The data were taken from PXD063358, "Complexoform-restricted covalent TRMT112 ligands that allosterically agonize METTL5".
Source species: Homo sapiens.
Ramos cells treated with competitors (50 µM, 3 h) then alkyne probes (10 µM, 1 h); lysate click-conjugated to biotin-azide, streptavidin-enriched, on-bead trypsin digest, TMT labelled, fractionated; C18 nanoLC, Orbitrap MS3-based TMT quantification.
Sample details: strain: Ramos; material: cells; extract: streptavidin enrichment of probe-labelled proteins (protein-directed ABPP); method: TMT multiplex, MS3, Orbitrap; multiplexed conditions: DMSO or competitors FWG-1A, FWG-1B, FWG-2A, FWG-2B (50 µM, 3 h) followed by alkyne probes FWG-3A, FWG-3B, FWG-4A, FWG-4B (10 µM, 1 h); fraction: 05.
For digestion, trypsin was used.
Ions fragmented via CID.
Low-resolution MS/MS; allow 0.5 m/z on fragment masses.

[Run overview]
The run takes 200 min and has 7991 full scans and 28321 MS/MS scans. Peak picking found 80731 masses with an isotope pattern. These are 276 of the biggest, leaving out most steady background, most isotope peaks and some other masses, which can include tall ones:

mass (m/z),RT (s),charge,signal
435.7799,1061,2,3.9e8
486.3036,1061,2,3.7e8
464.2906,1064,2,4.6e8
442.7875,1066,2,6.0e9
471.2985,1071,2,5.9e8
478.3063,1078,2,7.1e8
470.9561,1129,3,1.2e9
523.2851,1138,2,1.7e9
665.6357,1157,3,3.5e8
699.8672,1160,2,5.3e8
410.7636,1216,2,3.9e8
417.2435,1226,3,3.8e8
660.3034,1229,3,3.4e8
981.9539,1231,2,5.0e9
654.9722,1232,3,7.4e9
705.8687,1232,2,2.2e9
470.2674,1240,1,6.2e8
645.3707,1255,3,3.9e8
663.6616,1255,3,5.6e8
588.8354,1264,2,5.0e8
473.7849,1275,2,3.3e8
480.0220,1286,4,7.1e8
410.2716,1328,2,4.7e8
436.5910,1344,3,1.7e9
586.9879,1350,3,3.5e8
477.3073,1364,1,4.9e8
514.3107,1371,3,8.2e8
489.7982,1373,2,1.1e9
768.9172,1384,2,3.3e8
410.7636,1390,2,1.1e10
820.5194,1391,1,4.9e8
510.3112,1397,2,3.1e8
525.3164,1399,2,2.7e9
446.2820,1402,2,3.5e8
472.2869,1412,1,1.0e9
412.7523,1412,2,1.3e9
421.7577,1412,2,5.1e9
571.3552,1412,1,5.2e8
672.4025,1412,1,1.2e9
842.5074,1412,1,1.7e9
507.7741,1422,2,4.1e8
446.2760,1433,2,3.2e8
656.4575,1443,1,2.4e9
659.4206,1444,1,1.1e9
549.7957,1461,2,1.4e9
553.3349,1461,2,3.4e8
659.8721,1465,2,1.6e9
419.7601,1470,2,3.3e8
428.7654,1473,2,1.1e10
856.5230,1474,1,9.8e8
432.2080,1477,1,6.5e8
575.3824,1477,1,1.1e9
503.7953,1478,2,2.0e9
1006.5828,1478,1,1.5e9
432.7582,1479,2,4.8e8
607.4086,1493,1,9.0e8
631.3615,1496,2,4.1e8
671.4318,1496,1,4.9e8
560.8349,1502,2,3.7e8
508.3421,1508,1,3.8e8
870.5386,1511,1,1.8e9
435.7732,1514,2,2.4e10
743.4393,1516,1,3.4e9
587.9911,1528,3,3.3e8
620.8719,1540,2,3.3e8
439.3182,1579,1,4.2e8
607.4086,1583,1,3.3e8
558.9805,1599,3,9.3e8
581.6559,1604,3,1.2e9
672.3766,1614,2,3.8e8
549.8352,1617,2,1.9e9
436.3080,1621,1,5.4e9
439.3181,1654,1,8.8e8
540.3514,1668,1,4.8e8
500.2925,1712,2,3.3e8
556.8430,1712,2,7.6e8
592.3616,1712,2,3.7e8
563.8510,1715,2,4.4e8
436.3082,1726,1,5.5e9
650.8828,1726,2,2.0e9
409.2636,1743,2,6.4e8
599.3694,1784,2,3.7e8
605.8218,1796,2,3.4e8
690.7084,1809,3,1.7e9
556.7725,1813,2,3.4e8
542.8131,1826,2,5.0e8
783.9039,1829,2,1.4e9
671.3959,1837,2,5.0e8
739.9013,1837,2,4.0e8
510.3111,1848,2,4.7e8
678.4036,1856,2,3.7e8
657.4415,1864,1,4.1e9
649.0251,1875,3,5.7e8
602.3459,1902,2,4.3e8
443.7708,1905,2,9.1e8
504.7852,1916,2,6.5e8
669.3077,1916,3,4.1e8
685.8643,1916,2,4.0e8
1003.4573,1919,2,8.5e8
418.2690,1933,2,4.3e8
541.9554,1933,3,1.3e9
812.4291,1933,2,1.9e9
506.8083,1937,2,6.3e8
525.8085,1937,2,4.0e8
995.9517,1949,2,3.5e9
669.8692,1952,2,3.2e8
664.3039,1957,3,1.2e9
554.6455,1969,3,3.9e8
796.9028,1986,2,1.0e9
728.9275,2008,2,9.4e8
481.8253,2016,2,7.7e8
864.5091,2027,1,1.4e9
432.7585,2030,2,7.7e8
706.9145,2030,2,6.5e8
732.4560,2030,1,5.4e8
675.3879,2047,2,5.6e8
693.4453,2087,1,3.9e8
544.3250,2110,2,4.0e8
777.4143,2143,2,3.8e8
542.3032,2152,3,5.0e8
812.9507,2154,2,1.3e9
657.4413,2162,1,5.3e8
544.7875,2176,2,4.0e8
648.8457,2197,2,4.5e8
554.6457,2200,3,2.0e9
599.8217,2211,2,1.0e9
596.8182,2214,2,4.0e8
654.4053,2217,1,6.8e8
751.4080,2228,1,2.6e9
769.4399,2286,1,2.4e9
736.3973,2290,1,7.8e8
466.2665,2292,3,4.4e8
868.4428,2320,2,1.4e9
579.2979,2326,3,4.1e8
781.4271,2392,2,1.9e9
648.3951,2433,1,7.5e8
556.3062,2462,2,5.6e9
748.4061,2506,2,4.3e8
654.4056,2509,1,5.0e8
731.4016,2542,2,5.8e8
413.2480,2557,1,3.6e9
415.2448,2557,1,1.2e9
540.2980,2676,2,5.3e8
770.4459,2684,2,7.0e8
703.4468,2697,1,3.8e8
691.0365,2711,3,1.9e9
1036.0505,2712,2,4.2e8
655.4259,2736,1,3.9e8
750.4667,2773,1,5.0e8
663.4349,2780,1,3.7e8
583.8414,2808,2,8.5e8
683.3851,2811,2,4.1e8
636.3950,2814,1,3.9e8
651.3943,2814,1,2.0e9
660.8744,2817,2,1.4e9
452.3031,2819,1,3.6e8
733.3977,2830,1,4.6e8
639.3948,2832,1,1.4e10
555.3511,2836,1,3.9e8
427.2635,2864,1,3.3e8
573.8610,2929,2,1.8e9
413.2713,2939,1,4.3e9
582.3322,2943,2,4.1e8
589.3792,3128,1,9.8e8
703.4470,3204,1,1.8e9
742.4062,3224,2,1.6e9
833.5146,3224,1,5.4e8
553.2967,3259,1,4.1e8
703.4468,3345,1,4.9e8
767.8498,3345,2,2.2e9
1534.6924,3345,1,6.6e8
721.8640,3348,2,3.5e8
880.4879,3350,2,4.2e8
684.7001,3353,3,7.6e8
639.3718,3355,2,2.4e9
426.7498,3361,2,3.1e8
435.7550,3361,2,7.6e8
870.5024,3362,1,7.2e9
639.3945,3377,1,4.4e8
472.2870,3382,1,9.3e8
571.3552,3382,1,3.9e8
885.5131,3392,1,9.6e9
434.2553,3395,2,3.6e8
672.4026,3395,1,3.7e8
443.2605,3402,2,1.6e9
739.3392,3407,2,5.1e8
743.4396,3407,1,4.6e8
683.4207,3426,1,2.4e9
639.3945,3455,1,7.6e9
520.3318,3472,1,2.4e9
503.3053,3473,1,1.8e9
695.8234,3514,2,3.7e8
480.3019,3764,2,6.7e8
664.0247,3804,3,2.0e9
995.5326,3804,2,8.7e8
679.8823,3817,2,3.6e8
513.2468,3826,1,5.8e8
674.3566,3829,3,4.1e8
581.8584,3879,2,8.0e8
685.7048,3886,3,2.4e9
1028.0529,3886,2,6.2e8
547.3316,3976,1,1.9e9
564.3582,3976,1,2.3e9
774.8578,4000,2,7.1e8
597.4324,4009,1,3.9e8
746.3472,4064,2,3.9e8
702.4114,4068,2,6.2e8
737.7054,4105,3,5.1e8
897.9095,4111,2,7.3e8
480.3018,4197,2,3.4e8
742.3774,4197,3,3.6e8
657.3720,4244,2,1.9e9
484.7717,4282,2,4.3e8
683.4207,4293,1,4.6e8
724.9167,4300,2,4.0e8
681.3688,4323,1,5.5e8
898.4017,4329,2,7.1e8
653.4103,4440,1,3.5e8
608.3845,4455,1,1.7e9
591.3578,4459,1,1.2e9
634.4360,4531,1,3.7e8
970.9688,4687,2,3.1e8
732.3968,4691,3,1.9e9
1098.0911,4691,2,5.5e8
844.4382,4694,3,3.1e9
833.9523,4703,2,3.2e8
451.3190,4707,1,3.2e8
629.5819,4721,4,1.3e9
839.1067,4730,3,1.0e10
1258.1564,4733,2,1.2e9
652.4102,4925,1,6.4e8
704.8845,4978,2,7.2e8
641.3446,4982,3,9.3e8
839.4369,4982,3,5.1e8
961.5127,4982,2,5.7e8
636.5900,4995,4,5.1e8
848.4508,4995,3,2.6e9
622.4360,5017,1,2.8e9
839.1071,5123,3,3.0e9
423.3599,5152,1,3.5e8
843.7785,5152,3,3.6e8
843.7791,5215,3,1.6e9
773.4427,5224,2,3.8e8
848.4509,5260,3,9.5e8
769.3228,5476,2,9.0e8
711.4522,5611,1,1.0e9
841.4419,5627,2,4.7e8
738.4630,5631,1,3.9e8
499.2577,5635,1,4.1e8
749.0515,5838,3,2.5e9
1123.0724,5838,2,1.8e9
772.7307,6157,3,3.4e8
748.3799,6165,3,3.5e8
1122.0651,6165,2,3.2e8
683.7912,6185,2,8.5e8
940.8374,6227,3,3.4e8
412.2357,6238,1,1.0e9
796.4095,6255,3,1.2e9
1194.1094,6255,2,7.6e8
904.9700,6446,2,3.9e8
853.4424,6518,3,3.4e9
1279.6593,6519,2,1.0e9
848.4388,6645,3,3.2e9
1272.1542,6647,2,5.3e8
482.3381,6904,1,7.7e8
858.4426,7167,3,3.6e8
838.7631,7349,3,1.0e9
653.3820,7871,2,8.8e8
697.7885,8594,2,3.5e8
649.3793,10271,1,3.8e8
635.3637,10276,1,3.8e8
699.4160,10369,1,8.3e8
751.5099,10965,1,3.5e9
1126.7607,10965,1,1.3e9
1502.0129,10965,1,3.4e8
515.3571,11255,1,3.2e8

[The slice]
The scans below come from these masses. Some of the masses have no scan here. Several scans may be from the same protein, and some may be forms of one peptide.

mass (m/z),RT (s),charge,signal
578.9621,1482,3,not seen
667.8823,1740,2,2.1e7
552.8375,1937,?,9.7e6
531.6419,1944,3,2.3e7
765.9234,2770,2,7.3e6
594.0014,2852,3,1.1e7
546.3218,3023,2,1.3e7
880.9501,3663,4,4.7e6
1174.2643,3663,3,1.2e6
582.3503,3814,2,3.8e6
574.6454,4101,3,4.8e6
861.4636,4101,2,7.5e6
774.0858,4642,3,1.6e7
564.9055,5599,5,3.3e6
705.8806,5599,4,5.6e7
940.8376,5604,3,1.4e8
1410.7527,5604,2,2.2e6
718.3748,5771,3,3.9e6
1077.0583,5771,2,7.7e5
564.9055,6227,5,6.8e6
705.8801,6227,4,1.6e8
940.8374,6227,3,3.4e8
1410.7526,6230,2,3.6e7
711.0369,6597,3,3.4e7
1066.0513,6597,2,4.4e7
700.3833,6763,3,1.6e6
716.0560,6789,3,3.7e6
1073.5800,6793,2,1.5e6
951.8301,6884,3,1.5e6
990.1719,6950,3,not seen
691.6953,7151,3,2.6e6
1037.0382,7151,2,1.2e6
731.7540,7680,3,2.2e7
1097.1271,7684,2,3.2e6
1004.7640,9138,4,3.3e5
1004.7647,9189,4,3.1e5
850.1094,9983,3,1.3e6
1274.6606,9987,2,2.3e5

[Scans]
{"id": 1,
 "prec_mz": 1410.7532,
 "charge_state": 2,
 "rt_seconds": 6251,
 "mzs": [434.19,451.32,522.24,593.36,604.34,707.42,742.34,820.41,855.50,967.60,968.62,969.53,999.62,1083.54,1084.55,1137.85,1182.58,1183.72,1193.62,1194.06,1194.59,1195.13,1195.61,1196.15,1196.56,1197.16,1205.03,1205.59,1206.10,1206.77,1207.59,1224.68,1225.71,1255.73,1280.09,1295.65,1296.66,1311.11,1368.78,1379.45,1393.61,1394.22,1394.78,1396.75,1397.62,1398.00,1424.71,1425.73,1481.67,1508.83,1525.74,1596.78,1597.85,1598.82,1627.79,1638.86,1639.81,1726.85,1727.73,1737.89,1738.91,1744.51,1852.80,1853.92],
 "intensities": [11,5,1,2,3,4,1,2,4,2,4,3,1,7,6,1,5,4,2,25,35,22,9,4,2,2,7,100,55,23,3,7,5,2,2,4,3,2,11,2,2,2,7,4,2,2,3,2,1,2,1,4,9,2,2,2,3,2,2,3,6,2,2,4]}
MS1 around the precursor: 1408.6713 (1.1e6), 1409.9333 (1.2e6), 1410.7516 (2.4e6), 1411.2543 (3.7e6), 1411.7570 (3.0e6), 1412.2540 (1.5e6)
Best candidate: [TMTpro]-LGEHNIDVLEGN[Deamidated]EQFINAAK[TMTpro] - 95%
Assigned peaks: y1 at 451.32 | y3 at 593.36 | y4 at 707.42 | y6 at 967.60 | y8 at 1224.68 | y13 at 1737.89 | b3 at 604.34 | b5 at 855.50 | b6 at 968.62 | b7 at 1083.54 | b8 at 1182.58 | b9 at 1295.65 | b10 at 1424.71 | b12 at 1596.78 | b14 at 1853.92 | y1-NH3 at 434.19 | b6 iso1 at 969.53 | b8 iso1 at 1183.72 | y8 iso1 at 1225.71 | b9 iso1 at 1296.66 | b10 iso1 at 1425.73

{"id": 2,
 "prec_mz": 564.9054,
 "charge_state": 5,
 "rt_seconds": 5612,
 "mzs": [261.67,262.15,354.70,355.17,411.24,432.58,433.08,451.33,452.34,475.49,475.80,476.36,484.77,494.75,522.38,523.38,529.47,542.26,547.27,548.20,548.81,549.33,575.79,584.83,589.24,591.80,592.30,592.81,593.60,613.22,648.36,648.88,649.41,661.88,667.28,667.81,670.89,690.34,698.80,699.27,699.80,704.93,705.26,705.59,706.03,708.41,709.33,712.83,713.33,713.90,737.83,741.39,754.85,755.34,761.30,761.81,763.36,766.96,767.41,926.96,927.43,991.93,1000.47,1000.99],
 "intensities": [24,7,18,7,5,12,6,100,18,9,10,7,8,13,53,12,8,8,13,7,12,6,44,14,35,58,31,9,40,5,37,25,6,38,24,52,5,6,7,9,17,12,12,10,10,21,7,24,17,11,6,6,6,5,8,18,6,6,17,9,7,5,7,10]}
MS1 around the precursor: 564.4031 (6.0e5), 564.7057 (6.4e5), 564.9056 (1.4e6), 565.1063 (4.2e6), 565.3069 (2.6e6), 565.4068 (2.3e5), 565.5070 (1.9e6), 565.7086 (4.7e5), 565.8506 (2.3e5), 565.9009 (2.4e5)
Best candidate: [TMTpro]-LGEHNIDVLEGNEQFIN[Deamidated]AAK[TMTpro] - 95%
Assigned peaks: y1 at 451.33 | y2 at 522.38 | y2 2+ at 261.67 | y3 at 593.60 | y4 at 708.41 | y4 2+ at 354.70 | y5 2+ at 411.24 | y7 2+ at 548.81 | y10 2+ at 699.27 | y11 2+ at 763.36 | b2 at 475.49 | b7 2+ at 542.26 | b8 2+ at 591.80 | b9 2+ at 648.36 | b10 2+ at 712.83 | b15 2+ at 1000.99 | y14 2+ or b14 2+ at 926.96 | y1 iso1 at 452.34 | y2 iso1 at 523.38 | y4 iso1 at 709.33

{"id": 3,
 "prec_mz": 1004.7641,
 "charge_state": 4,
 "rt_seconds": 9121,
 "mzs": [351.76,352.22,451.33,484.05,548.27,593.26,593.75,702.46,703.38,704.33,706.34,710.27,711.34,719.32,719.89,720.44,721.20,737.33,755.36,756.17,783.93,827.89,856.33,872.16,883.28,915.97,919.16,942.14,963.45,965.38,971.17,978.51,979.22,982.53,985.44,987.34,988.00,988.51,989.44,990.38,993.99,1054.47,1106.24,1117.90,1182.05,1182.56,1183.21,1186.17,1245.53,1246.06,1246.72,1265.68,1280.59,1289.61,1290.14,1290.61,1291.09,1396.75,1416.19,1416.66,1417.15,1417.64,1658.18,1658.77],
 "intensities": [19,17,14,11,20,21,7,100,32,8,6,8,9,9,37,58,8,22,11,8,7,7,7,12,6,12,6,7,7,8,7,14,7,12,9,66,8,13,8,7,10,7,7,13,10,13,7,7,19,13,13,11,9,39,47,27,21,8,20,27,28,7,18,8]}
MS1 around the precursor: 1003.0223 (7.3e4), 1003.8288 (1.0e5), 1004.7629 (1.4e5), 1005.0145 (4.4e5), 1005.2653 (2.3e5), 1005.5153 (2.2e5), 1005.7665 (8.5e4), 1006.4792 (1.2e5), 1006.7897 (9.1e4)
Best candidate: [Acetyl]-AAGVEAAAEVAATEIK[TMTpro]M[Oxidation]EEESGAPGVPSGNGAPGPK[TMTpro] - 90%
Assigned peaks: y1 at 451.33 | y2 at 548.27 | y4 at 702.46 | y4 2+ at 351.76 | y10 2+ at 593.26 | y13 2+ at 719.89 | y15 2+ at 783.93 | b11 at 982.53 | b15 at 1396.75 | b19 2+ at 1117.90 | b20 2+ at 1182.56 | b23 2+ at 1289.61 | b26 2+ at 1416.66 | b14-H2O at 1265.68 | b23-H2O 2+ at 1280.59 | y14 2+ or y5-H2O at 755.36 | y4 iso1 at 703.38

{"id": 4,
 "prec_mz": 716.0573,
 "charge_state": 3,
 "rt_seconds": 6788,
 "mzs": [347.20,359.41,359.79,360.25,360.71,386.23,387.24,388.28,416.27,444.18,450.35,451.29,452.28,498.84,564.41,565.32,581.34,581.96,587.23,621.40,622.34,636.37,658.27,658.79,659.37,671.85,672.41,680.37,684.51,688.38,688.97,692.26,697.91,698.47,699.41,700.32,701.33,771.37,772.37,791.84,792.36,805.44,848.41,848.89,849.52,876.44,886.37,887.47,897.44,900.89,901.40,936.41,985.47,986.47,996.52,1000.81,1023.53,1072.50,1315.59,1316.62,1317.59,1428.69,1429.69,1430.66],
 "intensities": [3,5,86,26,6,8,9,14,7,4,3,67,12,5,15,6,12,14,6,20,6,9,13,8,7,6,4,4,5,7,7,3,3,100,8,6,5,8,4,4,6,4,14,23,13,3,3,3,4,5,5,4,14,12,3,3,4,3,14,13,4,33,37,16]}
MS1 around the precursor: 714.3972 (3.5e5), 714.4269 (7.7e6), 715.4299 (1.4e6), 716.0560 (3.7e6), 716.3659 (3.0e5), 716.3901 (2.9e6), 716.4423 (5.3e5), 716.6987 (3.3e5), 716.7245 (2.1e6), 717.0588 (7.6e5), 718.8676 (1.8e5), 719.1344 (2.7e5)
Best candidate: SEGALELADVSNELPGLK[TMTpro] - 99%
Assigned peaks: y1 at 451.29 | y2 at 564.41 | y3 at 621.40 | y4 2+ at 359.79 | y5 2+ at 416.27 | y8 2+ at 581.34 | y10 2+ at 688.38 | b6 at 587.23 | b8 at 771.37 | b8 2+ at 386.23 | b9 at 886.37 | b10 at 985.47 | b11 at 1072.50 | b13 at 1315.59 | b13 2+ at 658.27 | b14 at 1428.69 | b16 2+ at 791.84 | b17 2+ at 848.89 | y1 iso1 at 452.28 | y2 iso1 at 565.32 | y3 iso1 at 622.34 | b8 iso1 at 772.37 | b13 iso1 at 1316.62

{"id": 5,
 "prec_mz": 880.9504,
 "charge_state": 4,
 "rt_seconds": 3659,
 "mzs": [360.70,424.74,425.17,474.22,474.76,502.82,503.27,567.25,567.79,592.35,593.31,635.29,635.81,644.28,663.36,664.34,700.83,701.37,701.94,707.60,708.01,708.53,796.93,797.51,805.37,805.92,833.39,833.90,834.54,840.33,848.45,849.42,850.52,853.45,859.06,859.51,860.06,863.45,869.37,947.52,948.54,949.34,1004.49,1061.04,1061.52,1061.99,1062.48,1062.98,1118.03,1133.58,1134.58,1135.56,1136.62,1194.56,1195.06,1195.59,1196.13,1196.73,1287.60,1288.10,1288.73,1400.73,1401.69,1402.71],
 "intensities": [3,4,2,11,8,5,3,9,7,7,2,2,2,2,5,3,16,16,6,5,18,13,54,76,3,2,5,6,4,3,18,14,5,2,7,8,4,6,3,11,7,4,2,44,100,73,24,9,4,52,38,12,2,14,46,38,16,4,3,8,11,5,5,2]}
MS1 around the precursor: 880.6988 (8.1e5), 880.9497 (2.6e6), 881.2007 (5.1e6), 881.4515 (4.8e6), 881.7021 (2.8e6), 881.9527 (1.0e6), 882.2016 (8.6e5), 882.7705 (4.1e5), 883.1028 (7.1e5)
Best candidate: [TMTpro]-GTEAGQVGEPGIPTGEAGPSC[Carbamidomethyl]SSASDK[TMTpro]LPR - 90%
Assigned peaks: y13 2+ at 833.39 | y18 2+ at 1061.52 | y18 3+ at 708.01 | y21 2+ at 1195.06 | y21 3+ at 796.93 | b3 at 592.35 | b4 at 663.36 | b6 at 848.45 | b7 at 947.52 | b7 2+ at 474.22 | b8 at 1004.49 | b9 at 1133.58 | b9 2+ at 567.25 | b12 at 1400.73 | b12 2+ at 700.83 | b3 iso1 at 593.31 | b4 iso1 at 664.34 | b7 iso1 at 948.54 | b9 iso1 at 1134.58

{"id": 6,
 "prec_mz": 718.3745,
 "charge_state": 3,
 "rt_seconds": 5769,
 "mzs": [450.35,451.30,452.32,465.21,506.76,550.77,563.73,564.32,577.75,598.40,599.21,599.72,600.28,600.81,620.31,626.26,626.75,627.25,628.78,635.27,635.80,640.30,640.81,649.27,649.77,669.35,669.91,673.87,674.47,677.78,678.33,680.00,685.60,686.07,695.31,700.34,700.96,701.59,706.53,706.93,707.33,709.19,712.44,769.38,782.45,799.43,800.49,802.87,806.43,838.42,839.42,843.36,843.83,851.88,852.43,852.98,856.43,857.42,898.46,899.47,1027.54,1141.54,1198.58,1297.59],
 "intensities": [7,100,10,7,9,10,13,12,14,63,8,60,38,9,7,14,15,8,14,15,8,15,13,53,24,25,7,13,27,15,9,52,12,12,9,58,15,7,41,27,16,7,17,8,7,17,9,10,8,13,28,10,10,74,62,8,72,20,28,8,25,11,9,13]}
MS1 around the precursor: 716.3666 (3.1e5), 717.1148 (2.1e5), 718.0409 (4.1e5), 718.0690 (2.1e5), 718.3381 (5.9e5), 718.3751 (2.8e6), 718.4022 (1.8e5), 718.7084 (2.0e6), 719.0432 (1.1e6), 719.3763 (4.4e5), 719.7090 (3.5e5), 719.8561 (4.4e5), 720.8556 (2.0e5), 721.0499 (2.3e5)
Best candidate: [TMTpro]-ALS[Phospho]LEENGVGSNFK[TMTpro] - 95%
Assigned peaks: y1 at 451.30 | y2 at 598.40 | y3 at 712.44 | y4 at 799.43 | y5 at 856.43 | y7 2+ at 506.76 | y8 2+ at 563.73 | b4 at 769.38 | b5 at 898.46 | b6 at 1027.54 | b7 at 1141.54 | b8 at 1198.58 | b8 2+ at 599.72 | b9 at 1297.59 | b9 2+ at 649.27 | b10 2+ at 677.78 | b13 2+ at 851.88 | y4-NH3 at 782.45 | y5-NH3 at 839.42 | b6-H3PO4 2+ at 465.21 | b8-H3PO4 2+ at 550.77 | b9-H2O 2+ at 640.30 | b13-H3PO4 2+ at 802.87 | y9 2+ or b10-H3PO4 2+ at 628.78 | p-H3PO4 3+ at 686.07 | y1 iso1 at 452.32 | y2 iso1 at 599.21 | y5 iso1 at 857.42 | b5 iso1 at 899.47

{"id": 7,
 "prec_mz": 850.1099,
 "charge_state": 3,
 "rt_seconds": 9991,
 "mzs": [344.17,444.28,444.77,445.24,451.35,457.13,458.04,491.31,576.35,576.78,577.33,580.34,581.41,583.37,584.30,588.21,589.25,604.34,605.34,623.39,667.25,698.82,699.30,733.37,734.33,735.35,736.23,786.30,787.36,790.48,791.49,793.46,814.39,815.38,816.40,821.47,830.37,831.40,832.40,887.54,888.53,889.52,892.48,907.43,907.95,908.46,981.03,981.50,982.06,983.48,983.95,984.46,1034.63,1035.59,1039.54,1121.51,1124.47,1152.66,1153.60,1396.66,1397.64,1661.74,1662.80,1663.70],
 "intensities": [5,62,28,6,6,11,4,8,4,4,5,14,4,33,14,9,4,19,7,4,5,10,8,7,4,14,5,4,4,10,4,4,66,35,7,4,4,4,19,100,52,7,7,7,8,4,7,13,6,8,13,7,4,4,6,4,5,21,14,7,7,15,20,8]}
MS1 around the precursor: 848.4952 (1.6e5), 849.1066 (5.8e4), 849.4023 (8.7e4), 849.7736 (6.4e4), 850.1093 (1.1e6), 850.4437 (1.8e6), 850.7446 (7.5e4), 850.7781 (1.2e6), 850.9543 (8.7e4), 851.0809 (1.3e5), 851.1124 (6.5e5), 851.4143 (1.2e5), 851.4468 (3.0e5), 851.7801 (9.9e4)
Best candidate: EDPFVFIPEDDPLFPPIEK[TMTpro] - 90%
Assigned peaks: y1 at 451.35 | y2 at 580.34 | y4 at 790.48 | y5 at 887.54 | y5 2+ at 444.28 | y6 at 1034.63 | y13 2+ at 907.95 | y14 2+ at 981.50 | y17 2+ at 1152.66 | b5 at 588.21 | b6 at 735.35 | b14 at 1661.74 | y11-H2O 2+ at 793.46 | b7-H2O at 830.37 | y2 iso1 at 581.41 | b5 iso1 at 589.25 | b6 iso1 at 736.23 | y4 iso1 at 791.49 | y5 iso1 at 888.53

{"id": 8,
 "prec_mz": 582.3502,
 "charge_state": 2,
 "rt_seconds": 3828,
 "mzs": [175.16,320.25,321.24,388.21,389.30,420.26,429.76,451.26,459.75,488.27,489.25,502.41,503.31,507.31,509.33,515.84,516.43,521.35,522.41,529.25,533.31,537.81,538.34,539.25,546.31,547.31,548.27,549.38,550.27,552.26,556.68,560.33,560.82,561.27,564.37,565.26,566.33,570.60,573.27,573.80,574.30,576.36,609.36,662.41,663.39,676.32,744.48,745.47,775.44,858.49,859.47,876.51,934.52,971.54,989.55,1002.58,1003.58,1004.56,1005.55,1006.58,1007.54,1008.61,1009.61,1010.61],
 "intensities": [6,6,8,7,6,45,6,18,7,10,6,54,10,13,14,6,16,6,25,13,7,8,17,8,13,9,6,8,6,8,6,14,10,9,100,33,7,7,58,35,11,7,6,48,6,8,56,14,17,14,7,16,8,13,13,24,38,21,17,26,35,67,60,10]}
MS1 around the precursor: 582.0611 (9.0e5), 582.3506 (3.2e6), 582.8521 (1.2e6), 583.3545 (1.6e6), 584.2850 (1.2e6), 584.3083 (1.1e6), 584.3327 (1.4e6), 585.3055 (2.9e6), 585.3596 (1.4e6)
Best candidate: [TMTpro]-DIELTLR - 98%
Assigned peaks: y1 at 175.16 | y3 at 389.30 | y4 at 502.41 | y6 at 744.48 | b1 at 420.26 | b2 at 533.31 | b3 at 662.41 | b4 at 775.44 | b5 at 876.51 | b6 at 989.55 | b5-H2O at 858.49 | b6-H2O at 971.54 | p-H2O 2+ at 573.27 | y4 iso1 at 503.31 | b3 iso1 at 663.39 | y6 iso1 at 745.47 | b5-H2O iso1 at 859.47

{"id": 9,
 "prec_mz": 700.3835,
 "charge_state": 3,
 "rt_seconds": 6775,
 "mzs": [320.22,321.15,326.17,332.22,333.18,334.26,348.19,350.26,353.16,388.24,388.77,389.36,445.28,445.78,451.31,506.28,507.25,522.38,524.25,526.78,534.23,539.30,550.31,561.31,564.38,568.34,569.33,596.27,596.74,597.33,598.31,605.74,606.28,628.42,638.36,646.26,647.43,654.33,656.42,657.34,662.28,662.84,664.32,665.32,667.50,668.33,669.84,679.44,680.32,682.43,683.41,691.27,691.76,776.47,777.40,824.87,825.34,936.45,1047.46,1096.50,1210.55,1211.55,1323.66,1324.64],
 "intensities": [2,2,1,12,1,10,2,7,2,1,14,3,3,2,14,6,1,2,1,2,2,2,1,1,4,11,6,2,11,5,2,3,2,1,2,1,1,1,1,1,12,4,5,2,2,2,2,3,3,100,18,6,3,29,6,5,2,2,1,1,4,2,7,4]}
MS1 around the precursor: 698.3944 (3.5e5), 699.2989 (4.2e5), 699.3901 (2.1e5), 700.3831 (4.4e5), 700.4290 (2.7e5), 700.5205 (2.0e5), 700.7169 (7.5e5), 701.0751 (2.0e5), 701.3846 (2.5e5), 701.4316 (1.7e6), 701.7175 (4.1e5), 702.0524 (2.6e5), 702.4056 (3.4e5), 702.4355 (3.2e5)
Best candidate: NLPPEEQMISALPDIK[TMTpro] - 99%
Assigned peaks: y1 at 451.31 | y2 at 564.38 | y3 at 679.44 | y4 at 776.47 | y4 2+ at 388.77 | y5 2+ at 445.28 | b6 at 680.32 | b11 at 1210.55 | b11 2+ at 605.74 | b12 at 1323.66 | b15 2+ at 824.87 | b11-H2O 2+ at 596.74 | b6-H2O or b12 2+ at 662.28 | y4 iso1 at 777.40 | b11 iso1 at 1211.55 | b12 iso1 at 1324.64

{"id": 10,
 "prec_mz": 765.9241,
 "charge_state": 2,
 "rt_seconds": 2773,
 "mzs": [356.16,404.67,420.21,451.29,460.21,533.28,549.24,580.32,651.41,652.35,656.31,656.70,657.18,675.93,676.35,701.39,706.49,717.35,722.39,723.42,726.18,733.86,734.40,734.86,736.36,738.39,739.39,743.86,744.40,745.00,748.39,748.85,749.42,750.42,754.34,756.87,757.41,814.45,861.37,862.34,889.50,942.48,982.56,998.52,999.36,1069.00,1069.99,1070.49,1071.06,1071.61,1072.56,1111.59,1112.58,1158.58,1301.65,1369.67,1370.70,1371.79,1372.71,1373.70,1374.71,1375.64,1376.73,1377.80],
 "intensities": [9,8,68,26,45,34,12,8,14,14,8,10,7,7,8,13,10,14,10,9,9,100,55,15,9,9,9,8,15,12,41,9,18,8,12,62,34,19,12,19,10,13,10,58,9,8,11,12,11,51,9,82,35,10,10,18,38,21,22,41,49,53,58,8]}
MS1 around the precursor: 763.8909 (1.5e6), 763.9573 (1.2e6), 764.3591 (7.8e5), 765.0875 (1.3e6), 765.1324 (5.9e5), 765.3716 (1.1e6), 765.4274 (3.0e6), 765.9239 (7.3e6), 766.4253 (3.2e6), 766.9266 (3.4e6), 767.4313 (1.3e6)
Best candidate: [TMTpro]-DLPAIQESPTR - 99%
Assigned peaks: y4 at 460.21 | y6 at 717.35 | y8 2+ at 451.29 | y9 at 998.52 | y10 at 1111.59 | b1 at 420.21 | b2 at 533.28 | b4 at 701.39 | b5 at 814.45 | b6 at 942.48 | b7 at 1071.61 | b8 at 1158.58 | y3-NH3 at 356.16 | p-H2O 2+ at 756.87 | y9 iso1 at 999.36 | b7 iso1 at 1072.56 | y10 iso1 at 1112.58

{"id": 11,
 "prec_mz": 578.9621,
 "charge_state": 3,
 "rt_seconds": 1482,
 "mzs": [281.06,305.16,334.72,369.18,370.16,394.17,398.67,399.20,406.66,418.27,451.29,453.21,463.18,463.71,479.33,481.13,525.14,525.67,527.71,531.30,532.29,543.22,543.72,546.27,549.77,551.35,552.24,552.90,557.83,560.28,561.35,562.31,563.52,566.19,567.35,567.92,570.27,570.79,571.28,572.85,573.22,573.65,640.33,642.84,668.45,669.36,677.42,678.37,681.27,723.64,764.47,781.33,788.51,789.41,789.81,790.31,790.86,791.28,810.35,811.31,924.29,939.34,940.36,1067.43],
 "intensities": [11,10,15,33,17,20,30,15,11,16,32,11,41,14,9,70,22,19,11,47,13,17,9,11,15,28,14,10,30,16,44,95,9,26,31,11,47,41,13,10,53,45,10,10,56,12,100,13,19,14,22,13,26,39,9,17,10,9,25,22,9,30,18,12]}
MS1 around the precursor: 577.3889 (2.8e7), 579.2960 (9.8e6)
Best candidate: [TMTpro]-LLHQEEDNYNR - 99%
Assigned peaks: y4 at 566.19 | y5 at 681.27 | y6 at 810.35 | y7 at 939.34 | y8 at 1067.43 | b1 at 418.27 | b2 at 531.30 | b3 at 668.45 | b3 2+ at 334.72 | b4 2+ at 398.67 | b5 2+ at 463.18 | b6 2+ at 527.71 | b10 2+ at 781.33 | a3 at 640.33 | p-H2O 3+ at 573.22 | b2 iso1 at 532.29 | b3 iso1 at 669.36 | y7 iso1 at 940.36

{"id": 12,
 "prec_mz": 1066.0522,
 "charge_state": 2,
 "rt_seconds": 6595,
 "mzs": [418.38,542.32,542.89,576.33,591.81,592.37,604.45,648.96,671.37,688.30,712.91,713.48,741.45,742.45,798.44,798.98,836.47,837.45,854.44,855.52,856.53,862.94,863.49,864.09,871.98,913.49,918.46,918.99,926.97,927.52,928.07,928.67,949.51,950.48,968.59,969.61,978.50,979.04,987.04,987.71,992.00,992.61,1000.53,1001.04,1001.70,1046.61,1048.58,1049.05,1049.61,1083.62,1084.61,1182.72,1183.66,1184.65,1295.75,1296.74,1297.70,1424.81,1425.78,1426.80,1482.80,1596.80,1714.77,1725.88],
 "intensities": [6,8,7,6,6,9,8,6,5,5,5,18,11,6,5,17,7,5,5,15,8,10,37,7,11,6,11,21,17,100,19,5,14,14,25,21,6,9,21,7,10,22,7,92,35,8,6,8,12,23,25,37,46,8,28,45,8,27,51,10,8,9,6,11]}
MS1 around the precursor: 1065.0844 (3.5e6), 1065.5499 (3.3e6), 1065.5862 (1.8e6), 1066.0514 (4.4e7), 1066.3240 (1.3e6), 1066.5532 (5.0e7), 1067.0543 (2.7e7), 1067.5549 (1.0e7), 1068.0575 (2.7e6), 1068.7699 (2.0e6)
Compared with scan 1, the neutral mass is about 689.40 Da lighter. The peaks in common include that scan's b3, b5, b6, b7, b8, b9 and b10. Moved by the same mass: that scan's y13 to 1048.58 (y9 here).
Best candidate: [TMTpro]-LGEHNIDVLEGNEQFI - 99%
Assigned peaks: y7 at 836.47 | y8 at 949.51 | y9 at 1048.58 | b1 at 418.38 | b3 at 604.45 | b4 at 741.45 | b5 at 855.52 | b6 at 968.59 | b7 at 1083.62 | b8 at 1182.72 | b9 at 1295.75 | b10 at 1424.81 | b10 2+ at 712.91 | b12 2+ at 798.44 | b13 2+ at 862.94 | b14 2+ at 926.97 | b15 2+ at 1000.53 | b6-H2O at 950.48 | a3 at 576.33 | a4 at 713.48 | b4 iso1 at 742.45 | b5 iso1 at 856.53

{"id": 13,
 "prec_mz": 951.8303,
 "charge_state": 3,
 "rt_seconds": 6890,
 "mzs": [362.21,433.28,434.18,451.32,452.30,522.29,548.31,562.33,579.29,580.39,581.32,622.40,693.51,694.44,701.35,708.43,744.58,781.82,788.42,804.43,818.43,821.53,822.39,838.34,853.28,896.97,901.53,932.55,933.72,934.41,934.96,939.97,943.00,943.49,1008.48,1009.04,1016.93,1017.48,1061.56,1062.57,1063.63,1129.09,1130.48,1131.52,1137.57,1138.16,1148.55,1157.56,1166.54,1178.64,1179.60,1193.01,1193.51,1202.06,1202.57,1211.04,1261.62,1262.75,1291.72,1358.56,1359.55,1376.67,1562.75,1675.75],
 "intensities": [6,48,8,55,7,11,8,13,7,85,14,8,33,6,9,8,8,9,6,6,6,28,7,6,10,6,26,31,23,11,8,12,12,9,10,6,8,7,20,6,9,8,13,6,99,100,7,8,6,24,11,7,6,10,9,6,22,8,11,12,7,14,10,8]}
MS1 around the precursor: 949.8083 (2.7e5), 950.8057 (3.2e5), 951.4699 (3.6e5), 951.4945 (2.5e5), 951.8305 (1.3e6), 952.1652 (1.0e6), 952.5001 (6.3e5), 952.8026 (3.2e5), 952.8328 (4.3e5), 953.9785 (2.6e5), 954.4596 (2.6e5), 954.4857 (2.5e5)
Best candidate: [TMTpro]-GAPGNSLC[Carbamidomethyl]SLDGELDIEQIEK[TMTpro] - 99%
Assigned peaks: y1 at 451.32 | y2 at 580.39 | y3 at 693.51 | y4 at 821.53 | y6 at 1063.63 | y7 at 1178.64 | y8 at 1291.72 | y12 2+ at 853.28 | y13 2+ at 896.97 | y19 2+ at 1211.04 | b1 at 362.21 | b2 at 433.28 | b5 at 701.35 | b6 at 788.42 | b7 at 901.53 | b8 at 1061.56 | b9 at 1148.55 | b10 at 1261.62 | b11 at 1376.67 | b13 at 1562.75 | b13 2+ at 781.82 | b14 at 1675.75 | b14 2+ at 838.34 | b17 2+ at 1016.93 | b19 2+ at 1137.57 | b20 2+ at 1202.06 | y2-H2O at 562.33 | y4-NH3 at 804.43 | y5-H2O at 932.55 | b9-H2O at 1130.48 | b10-H2O 2+ at 622.40 | b12-H2O 2+ at 708.43 | b16-H2O 2+ at 943.49 | b20-H2O 2+ at 1193.01 | b17-H2O 2+ or b17-NH3 2+ at 1008.48 | b2 iso1 at 434.18 | y1 iso1 at 452.30 | y2 iso1 at 581.32 | y3 iso1 at 694.44 | y4 iso1 at 822.39 | y5-H2O iso1 at 933.72 | b8 iso1 at 1062.57 | y7 iso1 at 1179.60 | b10 iso1 at 1262.75

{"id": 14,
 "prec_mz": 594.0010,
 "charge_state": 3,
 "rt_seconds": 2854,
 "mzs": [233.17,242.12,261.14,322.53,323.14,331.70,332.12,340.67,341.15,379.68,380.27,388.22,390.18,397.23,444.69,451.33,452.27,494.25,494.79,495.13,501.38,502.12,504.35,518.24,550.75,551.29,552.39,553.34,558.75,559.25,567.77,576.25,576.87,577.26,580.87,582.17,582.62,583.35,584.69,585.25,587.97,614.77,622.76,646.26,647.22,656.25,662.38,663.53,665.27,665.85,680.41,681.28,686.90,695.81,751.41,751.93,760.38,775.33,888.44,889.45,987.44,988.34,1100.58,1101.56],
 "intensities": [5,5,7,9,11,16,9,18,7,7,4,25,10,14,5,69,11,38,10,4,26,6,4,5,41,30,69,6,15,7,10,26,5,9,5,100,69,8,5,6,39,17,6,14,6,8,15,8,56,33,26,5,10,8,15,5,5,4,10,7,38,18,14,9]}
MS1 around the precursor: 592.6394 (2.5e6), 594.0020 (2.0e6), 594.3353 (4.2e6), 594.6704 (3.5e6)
Best candidate: [TMTpro]-DFIQC[Carbamidomethyl]FLTK[TMTpro] - 75%
Assigned peaks: y1 at 451.33 | y2 at 552.39 | y6 at 1100.58 | y6 2+ at 550.75 | b3 at 680.41 | b3 2+ at 340.67 | b6 2+ at 558.75 | b7 2+ at 614.77 | b8 2+ at 665.85 | b3-H2O at 662.38 | p-H2O 3+ at 587.97 | y1 iso1 at 452.27 | y2 iso1 at 553.34 | b3-H2O iso1 at 663.53 | b3 iso1 at 681.28 | y6 iso1 at 1101.56

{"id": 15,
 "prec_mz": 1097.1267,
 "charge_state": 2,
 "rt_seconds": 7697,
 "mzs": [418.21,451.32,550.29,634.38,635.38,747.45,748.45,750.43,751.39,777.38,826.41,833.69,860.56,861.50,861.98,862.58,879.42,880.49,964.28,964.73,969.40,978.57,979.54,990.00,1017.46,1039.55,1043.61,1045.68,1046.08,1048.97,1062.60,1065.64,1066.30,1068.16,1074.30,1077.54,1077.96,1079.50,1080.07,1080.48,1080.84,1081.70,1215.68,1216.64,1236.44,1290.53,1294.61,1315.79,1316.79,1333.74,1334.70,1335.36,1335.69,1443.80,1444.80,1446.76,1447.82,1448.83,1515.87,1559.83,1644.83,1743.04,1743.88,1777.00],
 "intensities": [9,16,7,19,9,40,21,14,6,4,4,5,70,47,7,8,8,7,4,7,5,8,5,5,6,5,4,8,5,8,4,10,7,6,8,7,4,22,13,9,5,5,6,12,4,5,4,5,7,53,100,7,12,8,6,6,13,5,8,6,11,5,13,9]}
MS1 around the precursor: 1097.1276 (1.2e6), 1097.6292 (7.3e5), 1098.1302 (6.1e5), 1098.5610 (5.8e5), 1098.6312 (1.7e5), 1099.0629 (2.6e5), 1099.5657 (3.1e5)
Best candidate: [TMTpro]-LSELLPEEVEAEVK[TMTpro] - 99%
Assigned peaks: y1 at 451.32 | y2 at 550.29 | y4 at 750.43 | y5 at 879.42 | y6 at 978.57 | y9 at 1333.74 | y10 at 1446.76 | y11 at 1559.83 | b1 at 418.21 | b3 at 634.38 | b4 at 747.45 | b5 at 860.56 | b8 at 1215.68 | b10 at 1443.80 | b13 at 1743.04 | y9-H2O at 1315.79 | y9-NH3 at 1316.79 | b3 iso1 at 635.38 | b4 iso1 at 748.45 | y4 iso1 at 751.39 | b5 iso1 at 861.50 | y6 iso1 at 979.54 | b10 iso1 at 1444.80

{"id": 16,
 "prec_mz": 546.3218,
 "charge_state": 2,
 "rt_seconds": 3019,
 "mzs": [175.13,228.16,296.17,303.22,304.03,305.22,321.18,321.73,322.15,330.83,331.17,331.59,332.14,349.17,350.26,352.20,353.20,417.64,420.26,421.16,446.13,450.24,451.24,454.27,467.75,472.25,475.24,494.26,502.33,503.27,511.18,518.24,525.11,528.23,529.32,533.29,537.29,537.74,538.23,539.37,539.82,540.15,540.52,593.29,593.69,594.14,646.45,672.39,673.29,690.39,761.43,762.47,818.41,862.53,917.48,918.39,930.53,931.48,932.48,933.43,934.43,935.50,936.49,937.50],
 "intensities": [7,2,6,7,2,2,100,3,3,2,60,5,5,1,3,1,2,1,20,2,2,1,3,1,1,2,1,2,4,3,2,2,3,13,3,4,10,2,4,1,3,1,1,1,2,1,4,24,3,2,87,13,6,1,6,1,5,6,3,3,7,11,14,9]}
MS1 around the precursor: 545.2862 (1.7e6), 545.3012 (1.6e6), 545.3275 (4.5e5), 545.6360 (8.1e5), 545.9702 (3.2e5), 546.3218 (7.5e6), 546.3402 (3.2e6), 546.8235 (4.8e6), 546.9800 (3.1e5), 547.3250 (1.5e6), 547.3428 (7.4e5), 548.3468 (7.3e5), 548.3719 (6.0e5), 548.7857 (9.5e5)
Best candidate: [TMTpro]-DILDGVR - 99%
Assigned peaks: y1 at 175.13 | y3 at 331.17 | y6 at 672.39 | b1 at 420.26 | b2 at 533.29 | b3 at 646.45 | b4 at 761.43 | b5 at 818.41 | b6 at 917.48 | p-H2O 2+ at 537.29 | b1 iso1 at 421.16 | y6 iso1 at 673.29 | b4 iso1 at 762.47 | b6 iso1 at 918.39

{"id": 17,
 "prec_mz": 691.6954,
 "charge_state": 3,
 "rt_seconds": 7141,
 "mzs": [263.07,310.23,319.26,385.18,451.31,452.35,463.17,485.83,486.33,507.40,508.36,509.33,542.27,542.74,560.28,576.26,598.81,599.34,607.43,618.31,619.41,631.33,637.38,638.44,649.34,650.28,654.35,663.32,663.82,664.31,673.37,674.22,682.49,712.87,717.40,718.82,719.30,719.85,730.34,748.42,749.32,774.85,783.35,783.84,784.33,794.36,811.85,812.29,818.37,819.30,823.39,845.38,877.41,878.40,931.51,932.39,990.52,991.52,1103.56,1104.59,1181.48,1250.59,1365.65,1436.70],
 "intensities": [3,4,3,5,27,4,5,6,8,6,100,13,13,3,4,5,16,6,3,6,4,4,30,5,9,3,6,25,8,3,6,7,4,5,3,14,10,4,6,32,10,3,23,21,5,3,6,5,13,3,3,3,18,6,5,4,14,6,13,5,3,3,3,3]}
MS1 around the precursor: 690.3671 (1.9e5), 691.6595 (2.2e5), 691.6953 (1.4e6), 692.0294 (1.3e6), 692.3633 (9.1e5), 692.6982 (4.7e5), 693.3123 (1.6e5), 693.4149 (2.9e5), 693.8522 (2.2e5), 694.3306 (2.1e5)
Best candidate: VGEVTYVELLM[Oxidation]DAEGK[TMTpro] - 99%
Assigned peaks: y1 at 451.31 | y2 at 508.36 | y3 at 637.38 | y3 2+ at 319.26 | y5 at 823.39 | y6 2+ at 485.83 | y7 2+ at 542.27 | y8 2+ at 598.81 | y9 2+ at 663.32 | y10 2+ at 712.87 | y11 2+ at 794.36 | b4 at 385.18 | b5 at 486.33 | b6 at 649.34 | b7 at 748.42 | b8 at 877.41 | b9 at 990.52 | b10 at 1103.56 | b11 at 1250.59 | b12 at 1365.65 | b13 at 1436.70 | b13 2+ at 718.82 | b14 2+ at 783.35 | b15 2+ at 811.85 | y9-H2O 2+ at 654.35 | b6-H2O at 631.33 | b7-H2O at 730.34 | y1 iso1 at 452.35 | y2 iso1 at 509.33 | y3 iso1 at 638.44 | b6 iso1 at 650.28 | b7 iso1 at 749.32 | b8 iso1 at 878.40 | b9 iso1 at 991.52 | b10 iso1 at 1104.59

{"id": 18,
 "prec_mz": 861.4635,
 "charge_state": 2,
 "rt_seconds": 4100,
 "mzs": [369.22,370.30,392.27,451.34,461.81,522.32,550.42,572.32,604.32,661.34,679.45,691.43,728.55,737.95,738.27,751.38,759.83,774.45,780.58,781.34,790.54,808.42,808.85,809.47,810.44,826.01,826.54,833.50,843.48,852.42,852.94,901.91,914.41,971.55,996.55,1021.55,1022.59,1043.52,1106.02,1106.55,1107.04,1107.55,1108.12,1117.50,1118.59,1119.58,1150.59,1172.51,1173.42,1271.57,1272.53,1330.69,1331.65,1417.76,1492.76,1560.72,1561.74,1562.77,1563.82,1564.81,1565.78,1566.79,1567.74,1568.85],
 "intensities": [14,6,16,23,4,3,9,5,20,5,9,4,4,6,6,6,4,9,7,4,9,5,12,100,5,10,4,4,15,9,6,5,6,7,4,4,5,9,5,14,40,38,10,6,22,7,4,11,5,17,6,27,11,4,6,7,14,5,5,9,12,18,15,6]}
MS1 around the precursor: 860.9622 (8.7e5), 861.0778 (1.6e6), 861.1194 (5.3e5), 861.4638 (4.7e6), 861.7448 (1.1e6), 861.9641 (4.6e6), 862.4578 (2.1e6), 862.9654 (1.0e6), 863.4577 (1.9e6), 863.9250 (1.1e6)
Best candidate: [TMTpro]-SPDFYEEVK[TMTpro] - 99%
Assigned peaks: y1 at 451.34 | y2 at 550.42 | y3 at 679.45 | y4 at 808.42 | y5 at 971.55 | y6 at 1118.59 | y8 at 1330.69 | b1 at 392.27 | b3 at 604.32 | b4 at 751.38 | b5 at 914.41 | b6 at 1043.52 | b7 at 1172.51 | b8 at 1271.57 | y3-H2O at 661.34 | y4-H2O at 790.54 | p-H2O 2+ at 852.42 | y6 iso1 at 1119.58 | b7 iso1 at 1173.42 | b8 iso1 at 1272.53 | y8 iso1 at 1331.65

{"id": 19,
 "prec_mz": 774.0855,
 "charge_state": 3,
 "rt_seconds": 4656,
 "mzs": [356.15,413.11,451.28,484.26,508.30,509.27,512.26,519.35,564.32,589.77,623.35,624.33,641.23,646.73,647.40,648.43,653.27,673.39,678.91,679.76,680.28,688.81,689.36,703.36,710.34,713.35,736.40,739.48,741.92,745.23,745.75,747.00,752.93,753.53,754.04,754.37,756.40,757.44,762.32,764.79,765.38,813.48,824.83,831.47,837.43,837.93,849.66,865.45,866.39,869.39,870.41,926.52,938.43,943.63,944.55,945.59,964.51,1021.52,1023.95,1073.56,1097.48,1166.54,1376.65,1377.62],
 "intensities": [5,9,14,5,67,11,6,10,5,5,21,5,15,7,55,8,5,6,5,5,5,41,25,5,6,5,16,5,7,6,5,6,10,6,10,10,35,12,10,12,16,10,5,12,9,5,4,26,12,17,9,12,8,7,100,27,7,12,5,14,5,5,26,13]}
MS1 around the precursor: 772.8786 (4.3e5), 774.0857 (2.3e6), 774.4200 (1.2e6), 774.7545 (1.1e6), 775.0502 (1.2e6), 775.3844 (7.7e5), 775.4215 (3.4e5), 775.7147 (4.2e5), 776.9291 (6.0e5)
Best candidate: [TMTpro]-TLQPSLPEEGVELDPHVR - 99%
Assigned peaks: y4 at 508.30 | y5 at 623.35 | y6 at 736.40 | y7 at 865.45 | y8 at 964.51 | y9 at 1021.52 | y12 at 1376.65 | y12 2+ at 688.81 | y15 2+ at 837.43 | b2 at 519.35 | b3 at 647.40 | b5 at 831.47 | b6 at 944.55 | b10 2+ at 678.91 | b13 2+ at 849.66 | b16 2+ at 1023.95 | b17 2+ at 1073.56 | b5-H2O at 813.48 | b6-H2O at 926.52 | y4 iso1 at 509.27 | y5 iso1 at 624.33 | b3 iso1 at 648.43 | y7 iso1 at 866.39 | b6 iso1 at 945.59 | y12 iso1 at 1377.62

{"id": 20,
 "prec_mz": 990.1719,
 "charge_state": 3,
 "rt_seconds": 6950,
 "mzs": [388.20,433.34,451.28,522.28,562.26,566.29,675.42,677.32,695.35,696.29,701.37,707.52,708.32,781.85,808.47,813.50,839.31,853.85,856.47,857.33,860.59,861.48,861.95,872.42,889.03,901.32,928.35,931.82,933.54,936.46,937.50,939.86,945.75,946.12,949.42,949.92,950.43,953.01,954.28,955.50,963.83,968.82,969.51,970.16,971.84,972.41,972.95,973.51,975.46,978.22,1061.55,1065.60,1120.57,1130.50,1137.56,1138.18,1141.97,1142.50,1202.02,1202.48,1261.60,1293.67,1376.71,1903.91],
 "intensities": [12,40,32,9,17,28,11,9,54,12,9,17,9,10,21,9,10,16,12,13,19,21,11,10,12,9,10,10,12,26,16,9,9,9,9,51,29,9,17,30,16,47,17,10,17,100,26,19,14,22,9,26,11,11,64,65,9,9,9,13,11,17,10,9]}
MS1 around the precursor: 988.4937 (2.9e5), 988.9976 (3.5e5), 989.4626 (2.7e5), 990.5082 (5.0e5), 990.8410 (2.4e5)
Compared with scan 13, this peptide measures about 115.02 Da heavier. Shared peaks include scan 13's b2, b5, b8, b10, b11, b13 2+, b19 2+ and b20 2+. Shifted by that mass: that scan's y1 to 566.29 (y2 here), y2 to 695.35 (y3 here), y3 to 808.47 (y4 here), y4 to 936.46 (y5 here), y7 to 1293.67 (y8 here).
Best candidate: [TMTpro]-GAPGNSLC[Carbamidomethyl]SLDGELDIEQIEK[TMTpro]N[Deamidated] - 98%
Assigned peaks: y2 at 566.29 | y3 at 695.35 | y4 at 808.47 | y5 at 936.46 | y6 at 1065.60 | y8 at 1293.67 | b2 at 433.34 | b5 at 701.37 | b7 2+ at 451.28 | b8 at 1061.55 | b10 at 1261.60 | b11 at 1376.71 | b13 2+ at 781.85 | b16 at 1903.91 | b19 2+ at 1137.56 | b20 2+ at 1202.48 | y3-H2O at 677.32 | b9-H2O at 1130.50 | a9 at 1120.57 | y3 iso1 at 696.29 | y5 iso1 at 937.50

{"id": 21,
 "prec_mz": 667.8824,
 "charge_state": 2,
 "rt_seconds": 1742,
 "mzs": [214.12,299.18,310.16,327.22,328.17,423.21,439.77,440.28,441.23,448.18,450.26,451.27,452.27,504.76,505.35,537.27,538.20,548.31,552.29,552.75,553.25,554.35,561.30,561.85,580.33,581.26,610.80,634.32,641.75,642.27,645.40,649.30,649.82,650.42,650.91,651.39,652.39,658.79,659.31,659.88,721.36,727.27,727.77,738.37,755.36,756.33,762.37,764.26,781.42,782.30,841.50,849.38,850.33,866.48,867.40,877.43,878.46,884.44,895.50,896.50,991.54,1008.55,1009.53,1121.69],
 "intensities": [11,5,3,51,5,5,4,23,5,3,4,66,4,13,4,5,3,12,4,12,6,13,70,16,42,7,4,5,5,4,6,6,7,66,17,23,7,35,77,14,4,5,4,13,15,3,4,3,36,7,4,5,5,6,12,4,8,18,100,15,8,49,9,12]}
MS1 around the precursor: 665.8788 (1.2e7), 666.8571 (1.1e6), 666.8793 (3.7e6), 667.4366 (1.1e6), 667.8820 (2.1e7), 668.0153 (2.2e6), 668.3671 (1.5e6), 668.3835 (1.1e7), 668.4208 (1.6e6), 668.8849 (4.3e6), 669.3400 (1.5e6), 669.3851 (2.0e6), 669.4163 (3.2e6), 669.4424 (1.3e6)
Best candidate: NVLLNNSEK[TMTpro] - 99%
Assigned peaks: y1 at 451.27 | y2 at 580.33 | y4 at 781.42 | y5 at 895.50 | y6 at 1008.55 | y6 2+ at 504.76 | y7 at 1121.69 | y7 2+ at 561.30 | b2 at 214.12 | b3 at 327.22 | b4 at 440.28 | b5 at 554.35 | b7 at 755.36 | b8 at 884.44 | y3-H2O at 649.30 | y5-H2O at 877.43 | y5-NH3 at 878.46 | y6-NH3 at 991.54 | b3-NH3 at 310.16 | b4-NH3 at 423.21 | b5-NH3 at 537.27 | b7-NH3 at 738.37 | b8-H2O at 866.48 | b8-NH3 at 867.40 | a3 at 299.18 | b6-H2O or y3-NH3 at 650.42 | p-H2O 2+ at 659.31 | b4 iso1 at 441.23 | y1 iso1 at 452.27 | y2 iso1 at 581.26 | b7 iso1 at 756.33 | y4 iso1 at 782.30 | y5 iso1 at 896.50 | y6 iso1 at 1009.53

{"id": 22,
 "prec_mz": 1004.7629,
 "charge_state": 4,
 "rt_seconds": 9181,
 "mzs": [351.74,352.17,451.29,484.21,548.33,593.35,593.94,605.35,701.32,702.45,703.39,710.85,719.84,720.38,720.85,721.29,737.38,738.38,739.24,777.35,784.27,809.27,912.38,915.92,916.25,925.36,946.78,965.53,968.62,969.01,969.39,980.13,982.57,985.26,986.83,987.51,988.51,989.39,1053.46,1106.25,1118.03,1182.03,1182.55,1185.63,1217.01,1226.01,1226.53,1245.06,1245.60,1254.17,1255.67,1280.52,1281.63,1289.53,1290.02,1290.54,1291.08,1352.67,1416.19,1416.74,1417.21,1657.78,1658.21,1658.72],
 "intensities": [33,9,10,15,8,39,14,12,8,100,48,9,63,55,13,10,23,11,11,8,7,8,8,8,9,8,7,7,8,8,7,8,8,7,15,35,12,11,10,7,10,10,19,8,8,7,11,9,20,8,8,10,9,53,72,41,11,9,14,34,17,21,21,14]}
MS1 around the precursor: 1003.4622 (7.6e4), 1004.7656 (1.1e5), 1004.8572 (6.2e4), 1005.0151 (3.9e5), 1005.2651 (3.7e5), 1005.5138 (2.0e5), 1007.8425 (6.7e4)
The same precursor as scan 3. Shared peaks include scan 3's b23 2+, b26 2+, y1, y2, y4, y4 2+, y10 2+ and y13 2+.
Best candidate: [Acetyl]-AAGVEAAAEVAATEIK[TMTpro]M[Oxidation]EEESGAPGVPSGNGAPGPK[TMTpro] - 90%
Assigned peaks: y1 at 451.29 | y2 at 548.33 | y3 at 605.35 | y4 at 702.45 | y4 2+ at 351.74 | y10 at 1185.63 | y10 2+ at 593.35 | y13 2+ at 719.84 | b11 at 982.57 | b12 at 1053.46 | b19 2+ at 1118.03 | b20 2+ at 1182.55 | b22 2+ at 1254.17 | b23 2+ at 1290.02 | b26 2+ at 1416.19 | b32 2+ at 1657.78 | b11-NH3 at 965.53 | b22-H2O 2+ at 1245.06 | a14 at 1255.67 | y4 iso1 at 703.39

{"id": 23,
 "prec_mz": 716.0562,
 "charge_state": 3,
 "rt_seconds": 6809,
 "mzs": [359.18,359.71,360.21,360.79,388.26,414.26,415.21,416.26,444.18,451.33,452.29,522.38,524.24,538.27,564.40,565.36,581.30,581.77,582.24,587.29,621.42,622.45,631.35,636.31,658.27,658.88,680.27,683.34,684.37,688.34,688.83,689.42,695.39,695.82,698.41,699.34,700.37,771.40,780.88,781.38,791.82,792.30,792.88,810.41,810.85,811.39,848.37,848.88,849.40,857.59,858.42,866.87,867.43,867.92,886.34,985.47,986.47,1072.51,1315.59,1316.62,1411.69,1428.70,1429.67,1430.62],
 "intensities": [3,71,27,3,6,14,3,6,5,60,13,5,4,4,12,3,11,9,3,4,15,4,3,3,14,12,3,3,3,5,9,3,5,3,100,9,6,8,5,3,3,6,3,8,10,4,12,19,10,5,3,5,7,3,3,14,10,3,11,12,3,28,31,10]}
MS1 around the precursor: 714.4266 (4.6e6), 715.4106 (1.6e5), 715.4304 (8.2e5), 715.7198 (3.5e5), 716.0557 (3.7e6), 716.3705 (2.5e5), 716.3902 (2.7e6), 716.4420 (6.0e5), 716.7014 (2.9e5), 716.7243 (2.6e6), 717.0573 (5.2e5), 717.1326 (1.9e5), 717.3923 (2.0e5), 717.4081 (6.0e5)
The same precursor as scan 4 and at about the same time. Shared peaks include scan 4's b17 2+, y1, y2, y3, y4 2+, y5 2+, y8 2+ and y10 2+.
Best candidate: SEGALELADVSNELPGLK[TMTpro] - 99%
Assigned peaks: y1 at 451.33 | y2 at 564.40 | y3 at 621.42 | y4 2+ at 359.71 | y5 2+ at 416.26 | y8 2+ at 581.30 | y10 2+ at 688.83 | b6 at 587.29 | b8 at 771.40 | b9 at 886.34 | b10 at 985.47 | b11 at 1072.51 | b13 at 1315.59 | b13 2+ at 658.27 | b14 at 1428.70 | b16 2+ at 791.82 | b17 2+ at 848.88 | b14-NH3 at 1411.69 | y1 iso1 at 452.29 | y2 iso1 at 565.36 | y3 iso1 at 622.45 | b10 iso1 at 986.47

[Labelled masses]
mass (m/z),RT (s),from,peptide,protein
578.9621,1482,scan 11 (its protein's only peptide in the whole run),[TMTpro]-LLHQEEDNYNR,TRANK1 (rests on one peptide)
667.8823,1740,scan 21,NVLLNNSEK[TMTpro],NSUN2
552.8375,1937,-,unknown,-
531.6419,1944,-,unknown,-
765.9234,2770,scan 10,[TMTpro]-DLPAIQESPTR,RGS3
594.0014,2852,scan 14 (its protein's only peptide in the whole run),[TMTpro]-DFIQC[Carbamidomethyl]FLTK[TMTpro] (uncertain),"CYP2F1, if the peptide is right (rests on one peptide)"
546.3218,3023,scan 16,[TMTpro]-DILDGVR,UIMC1
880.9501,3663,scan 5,[TMTpro]-GTEAGQVGEPGIPTGEAGPSC[Carbamidomethyl]SSASDK[TMTpro]LPR,PPM1G
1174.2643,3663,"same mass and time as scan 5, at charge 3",[TMTpro]-GTEAGQVGEPGIPTGEAGPSC[Carbamidomethyl]SSASDK[TMTpro]LPR,PPM1G
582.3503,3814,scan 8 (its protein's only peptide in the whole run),[TMTpro]-DIELTLR,NMRAL1 (rests on one peptide)
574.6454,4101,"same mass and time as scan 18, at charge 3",[TMTpro]-SPDFYEEVK[TMTpro],DOCK8
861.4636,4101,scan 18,[TMTpro]-SPDFYEEVK[TMTpro],DOCK8
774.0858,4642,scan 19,[TMTpro]-TLQPSLPEEGVELDPHVR,DOCK8
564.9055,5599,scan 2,[TMTpro]-LGEHNIDVLEGNEQFIN[Deamidated]AAK[TMTpro],"Trypsin (P00761) of Sus scrofa, a contaminant"
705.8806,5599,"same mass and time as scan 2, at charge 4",[TMTpro]-LGEHNIDVLEGNEQFIN[Deamidated]AAK[TMTpro],"Trypsin (P00761) of Sus scrofa, a contaminant"
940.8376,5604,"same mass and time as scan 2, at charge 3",[TMTpro]-LGEHNIDVLEGNEQFIN[Deamidated]AAK[TMTpro],"Trypsin (P00761) of Sus scrofa, a contaminant"
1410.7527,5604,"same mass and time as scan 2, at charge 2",[TMTpro]-LGEHNIDVLEGNEQFIN[Deamidated]AAK[TMTpro],"Trypsin (P00761) of Sus scrofa, a contaminant"
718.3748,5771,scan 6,[TMTpro]-ALS[Phospho]LEENGVGSNFK[TMTpro],DOCK8
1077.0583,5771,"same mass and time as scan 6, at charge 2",[TMTpro]-ALS[Phospho]LEENGVGSNFK[TMTpro],DOCK8
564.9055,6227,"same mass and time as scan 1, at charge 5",[TMTpro]-LGEHNIDVLEGN[Deamidated]EQFINAAK[TMTpro],"Trypsin (P00761) of Sus scrofa, a contaminant"
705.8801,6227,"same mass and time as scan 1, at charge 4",[TMTpro]-LGEHNIDVLEGN[Deamidated]EQFINAAK[TMTpro],"Trypsin (P00761) of Sus scrofa, a contaminant"
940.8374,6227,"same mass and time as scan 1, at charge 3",[TMTpro]-LGEHNIDVLEGN[Deamidated]EQFINAAK[TMTpro],"Trypsin (P00761) of Sus scrofa, a contaminant"
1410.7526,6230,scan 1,[TMTpro]-LGEHNIDVLEGN[Deamidated]EQFINAAK[TMTpro],"Trypsin (P00761) of Sus scrofa, a contaminant"
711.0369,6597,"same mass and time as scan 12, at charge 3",[TMTpro]-LGEHNIDVLEGNEQFI,"Trypsin (P00761) of Sus scrofa, a contaminant"
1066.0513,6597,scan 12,[TMTpro]-LGEHNIDVLEGNEQFI,"Trypsin (P00761) of Sus scrofa, a contaminant"
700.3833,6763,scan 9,NLPPEEQMISALPDIK[TMTpro],PPM1G
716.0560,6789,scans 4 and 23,SEGALELADVSNELPGLK[TMTpro],NSUN2
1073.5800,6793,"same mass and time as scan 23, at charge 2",SEGALELADVSNELPGLK[TMTpro],NSUN2
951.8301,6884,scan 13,[TMTpro]-GAPGNSLC[Carbamidomethyl]SLDGELDIEQIEK[TMTpro],FAM53B
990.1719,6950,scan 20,[TMTpro]-GAPGNSLC[Carbamidomethyl]SLDGELDIEQIEK[TMTpro]N[Deamidated],FAM53B
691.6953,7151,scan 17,VGEVTYVELLM[Oxidation]DAEGK[TMTpro],HNRNPM
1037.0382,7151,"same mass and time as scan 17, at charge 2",VGEVTYVELLM[Oxidation]DAEGK[TMTpro],HNRNPM
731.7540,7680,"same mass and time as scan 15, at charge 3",[TMTpro]-LSELLPEEVEAEVK[TMTpro],NOP58
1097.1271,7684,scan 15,[TMTpro]-LSELLPEEVEAEVK[TMTpro],NOP58
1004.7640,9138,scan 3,[Acetyl]-AAGVEAAAEVAATEIK[TMTpro]M[Oxidation]EEESGAPGVPSGNGAPGPK[TMTpro],HNRNPM
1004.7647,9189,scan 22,[Acetyl]-AAGVEAAAEVAATEIK[TMTpro]M[Oxidation]EEESGAPGVPSGNGAPGPK[TMTpro],HNRNPM
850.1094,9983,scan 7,EDPFVFIPEDDPLFPPIEK[TMTpro],NSUN2
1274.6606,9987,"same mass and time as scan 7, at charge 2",EDPFVFIPEDDPLFPPIEK[TMTpro],NSUN2

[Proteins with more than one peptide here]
- Scans 1, 2 and 12: 2 peptides of Trypsin (P00761, Sus scrofa), a common contaminant. These scans cover residues 58-77 of its 231 residues.
- Scans 3, 17 and 22: 2 peptides of Heterogeneous nuclear ribonucleoprotein M (HNRNPM, P52272). These scans cover residues 2-37 and 95-110 of its 730 residues.
- Scans 4, 7, 21 and 23: 3 peptides of RNA cytosine C(5)-methyltransferase NSUN2 (NSUN2, Q08J23). These scans cover residues 339-356, 517-535 and 569-577 of its 767 residues.
- Scans 5 and 9: 2 peptides of Protein phosphatase 1G (PPM1G, O15355). These scans cover residues 221-250 and 410-425 of its 546 residues.
- Scans 6, 18 and 19: 3 peptides of Dedicator of cytokinesis protein 8 (DOCK8, Q8NF50). These scans cover residues 102-119, 449-462 and 624-632 of its 2099 residues.
- Scans 13 and 20: 2 peptides of Protein FAM53B (FAM53B, Q14153). These scans cover residues 401-422 of its 422 residues.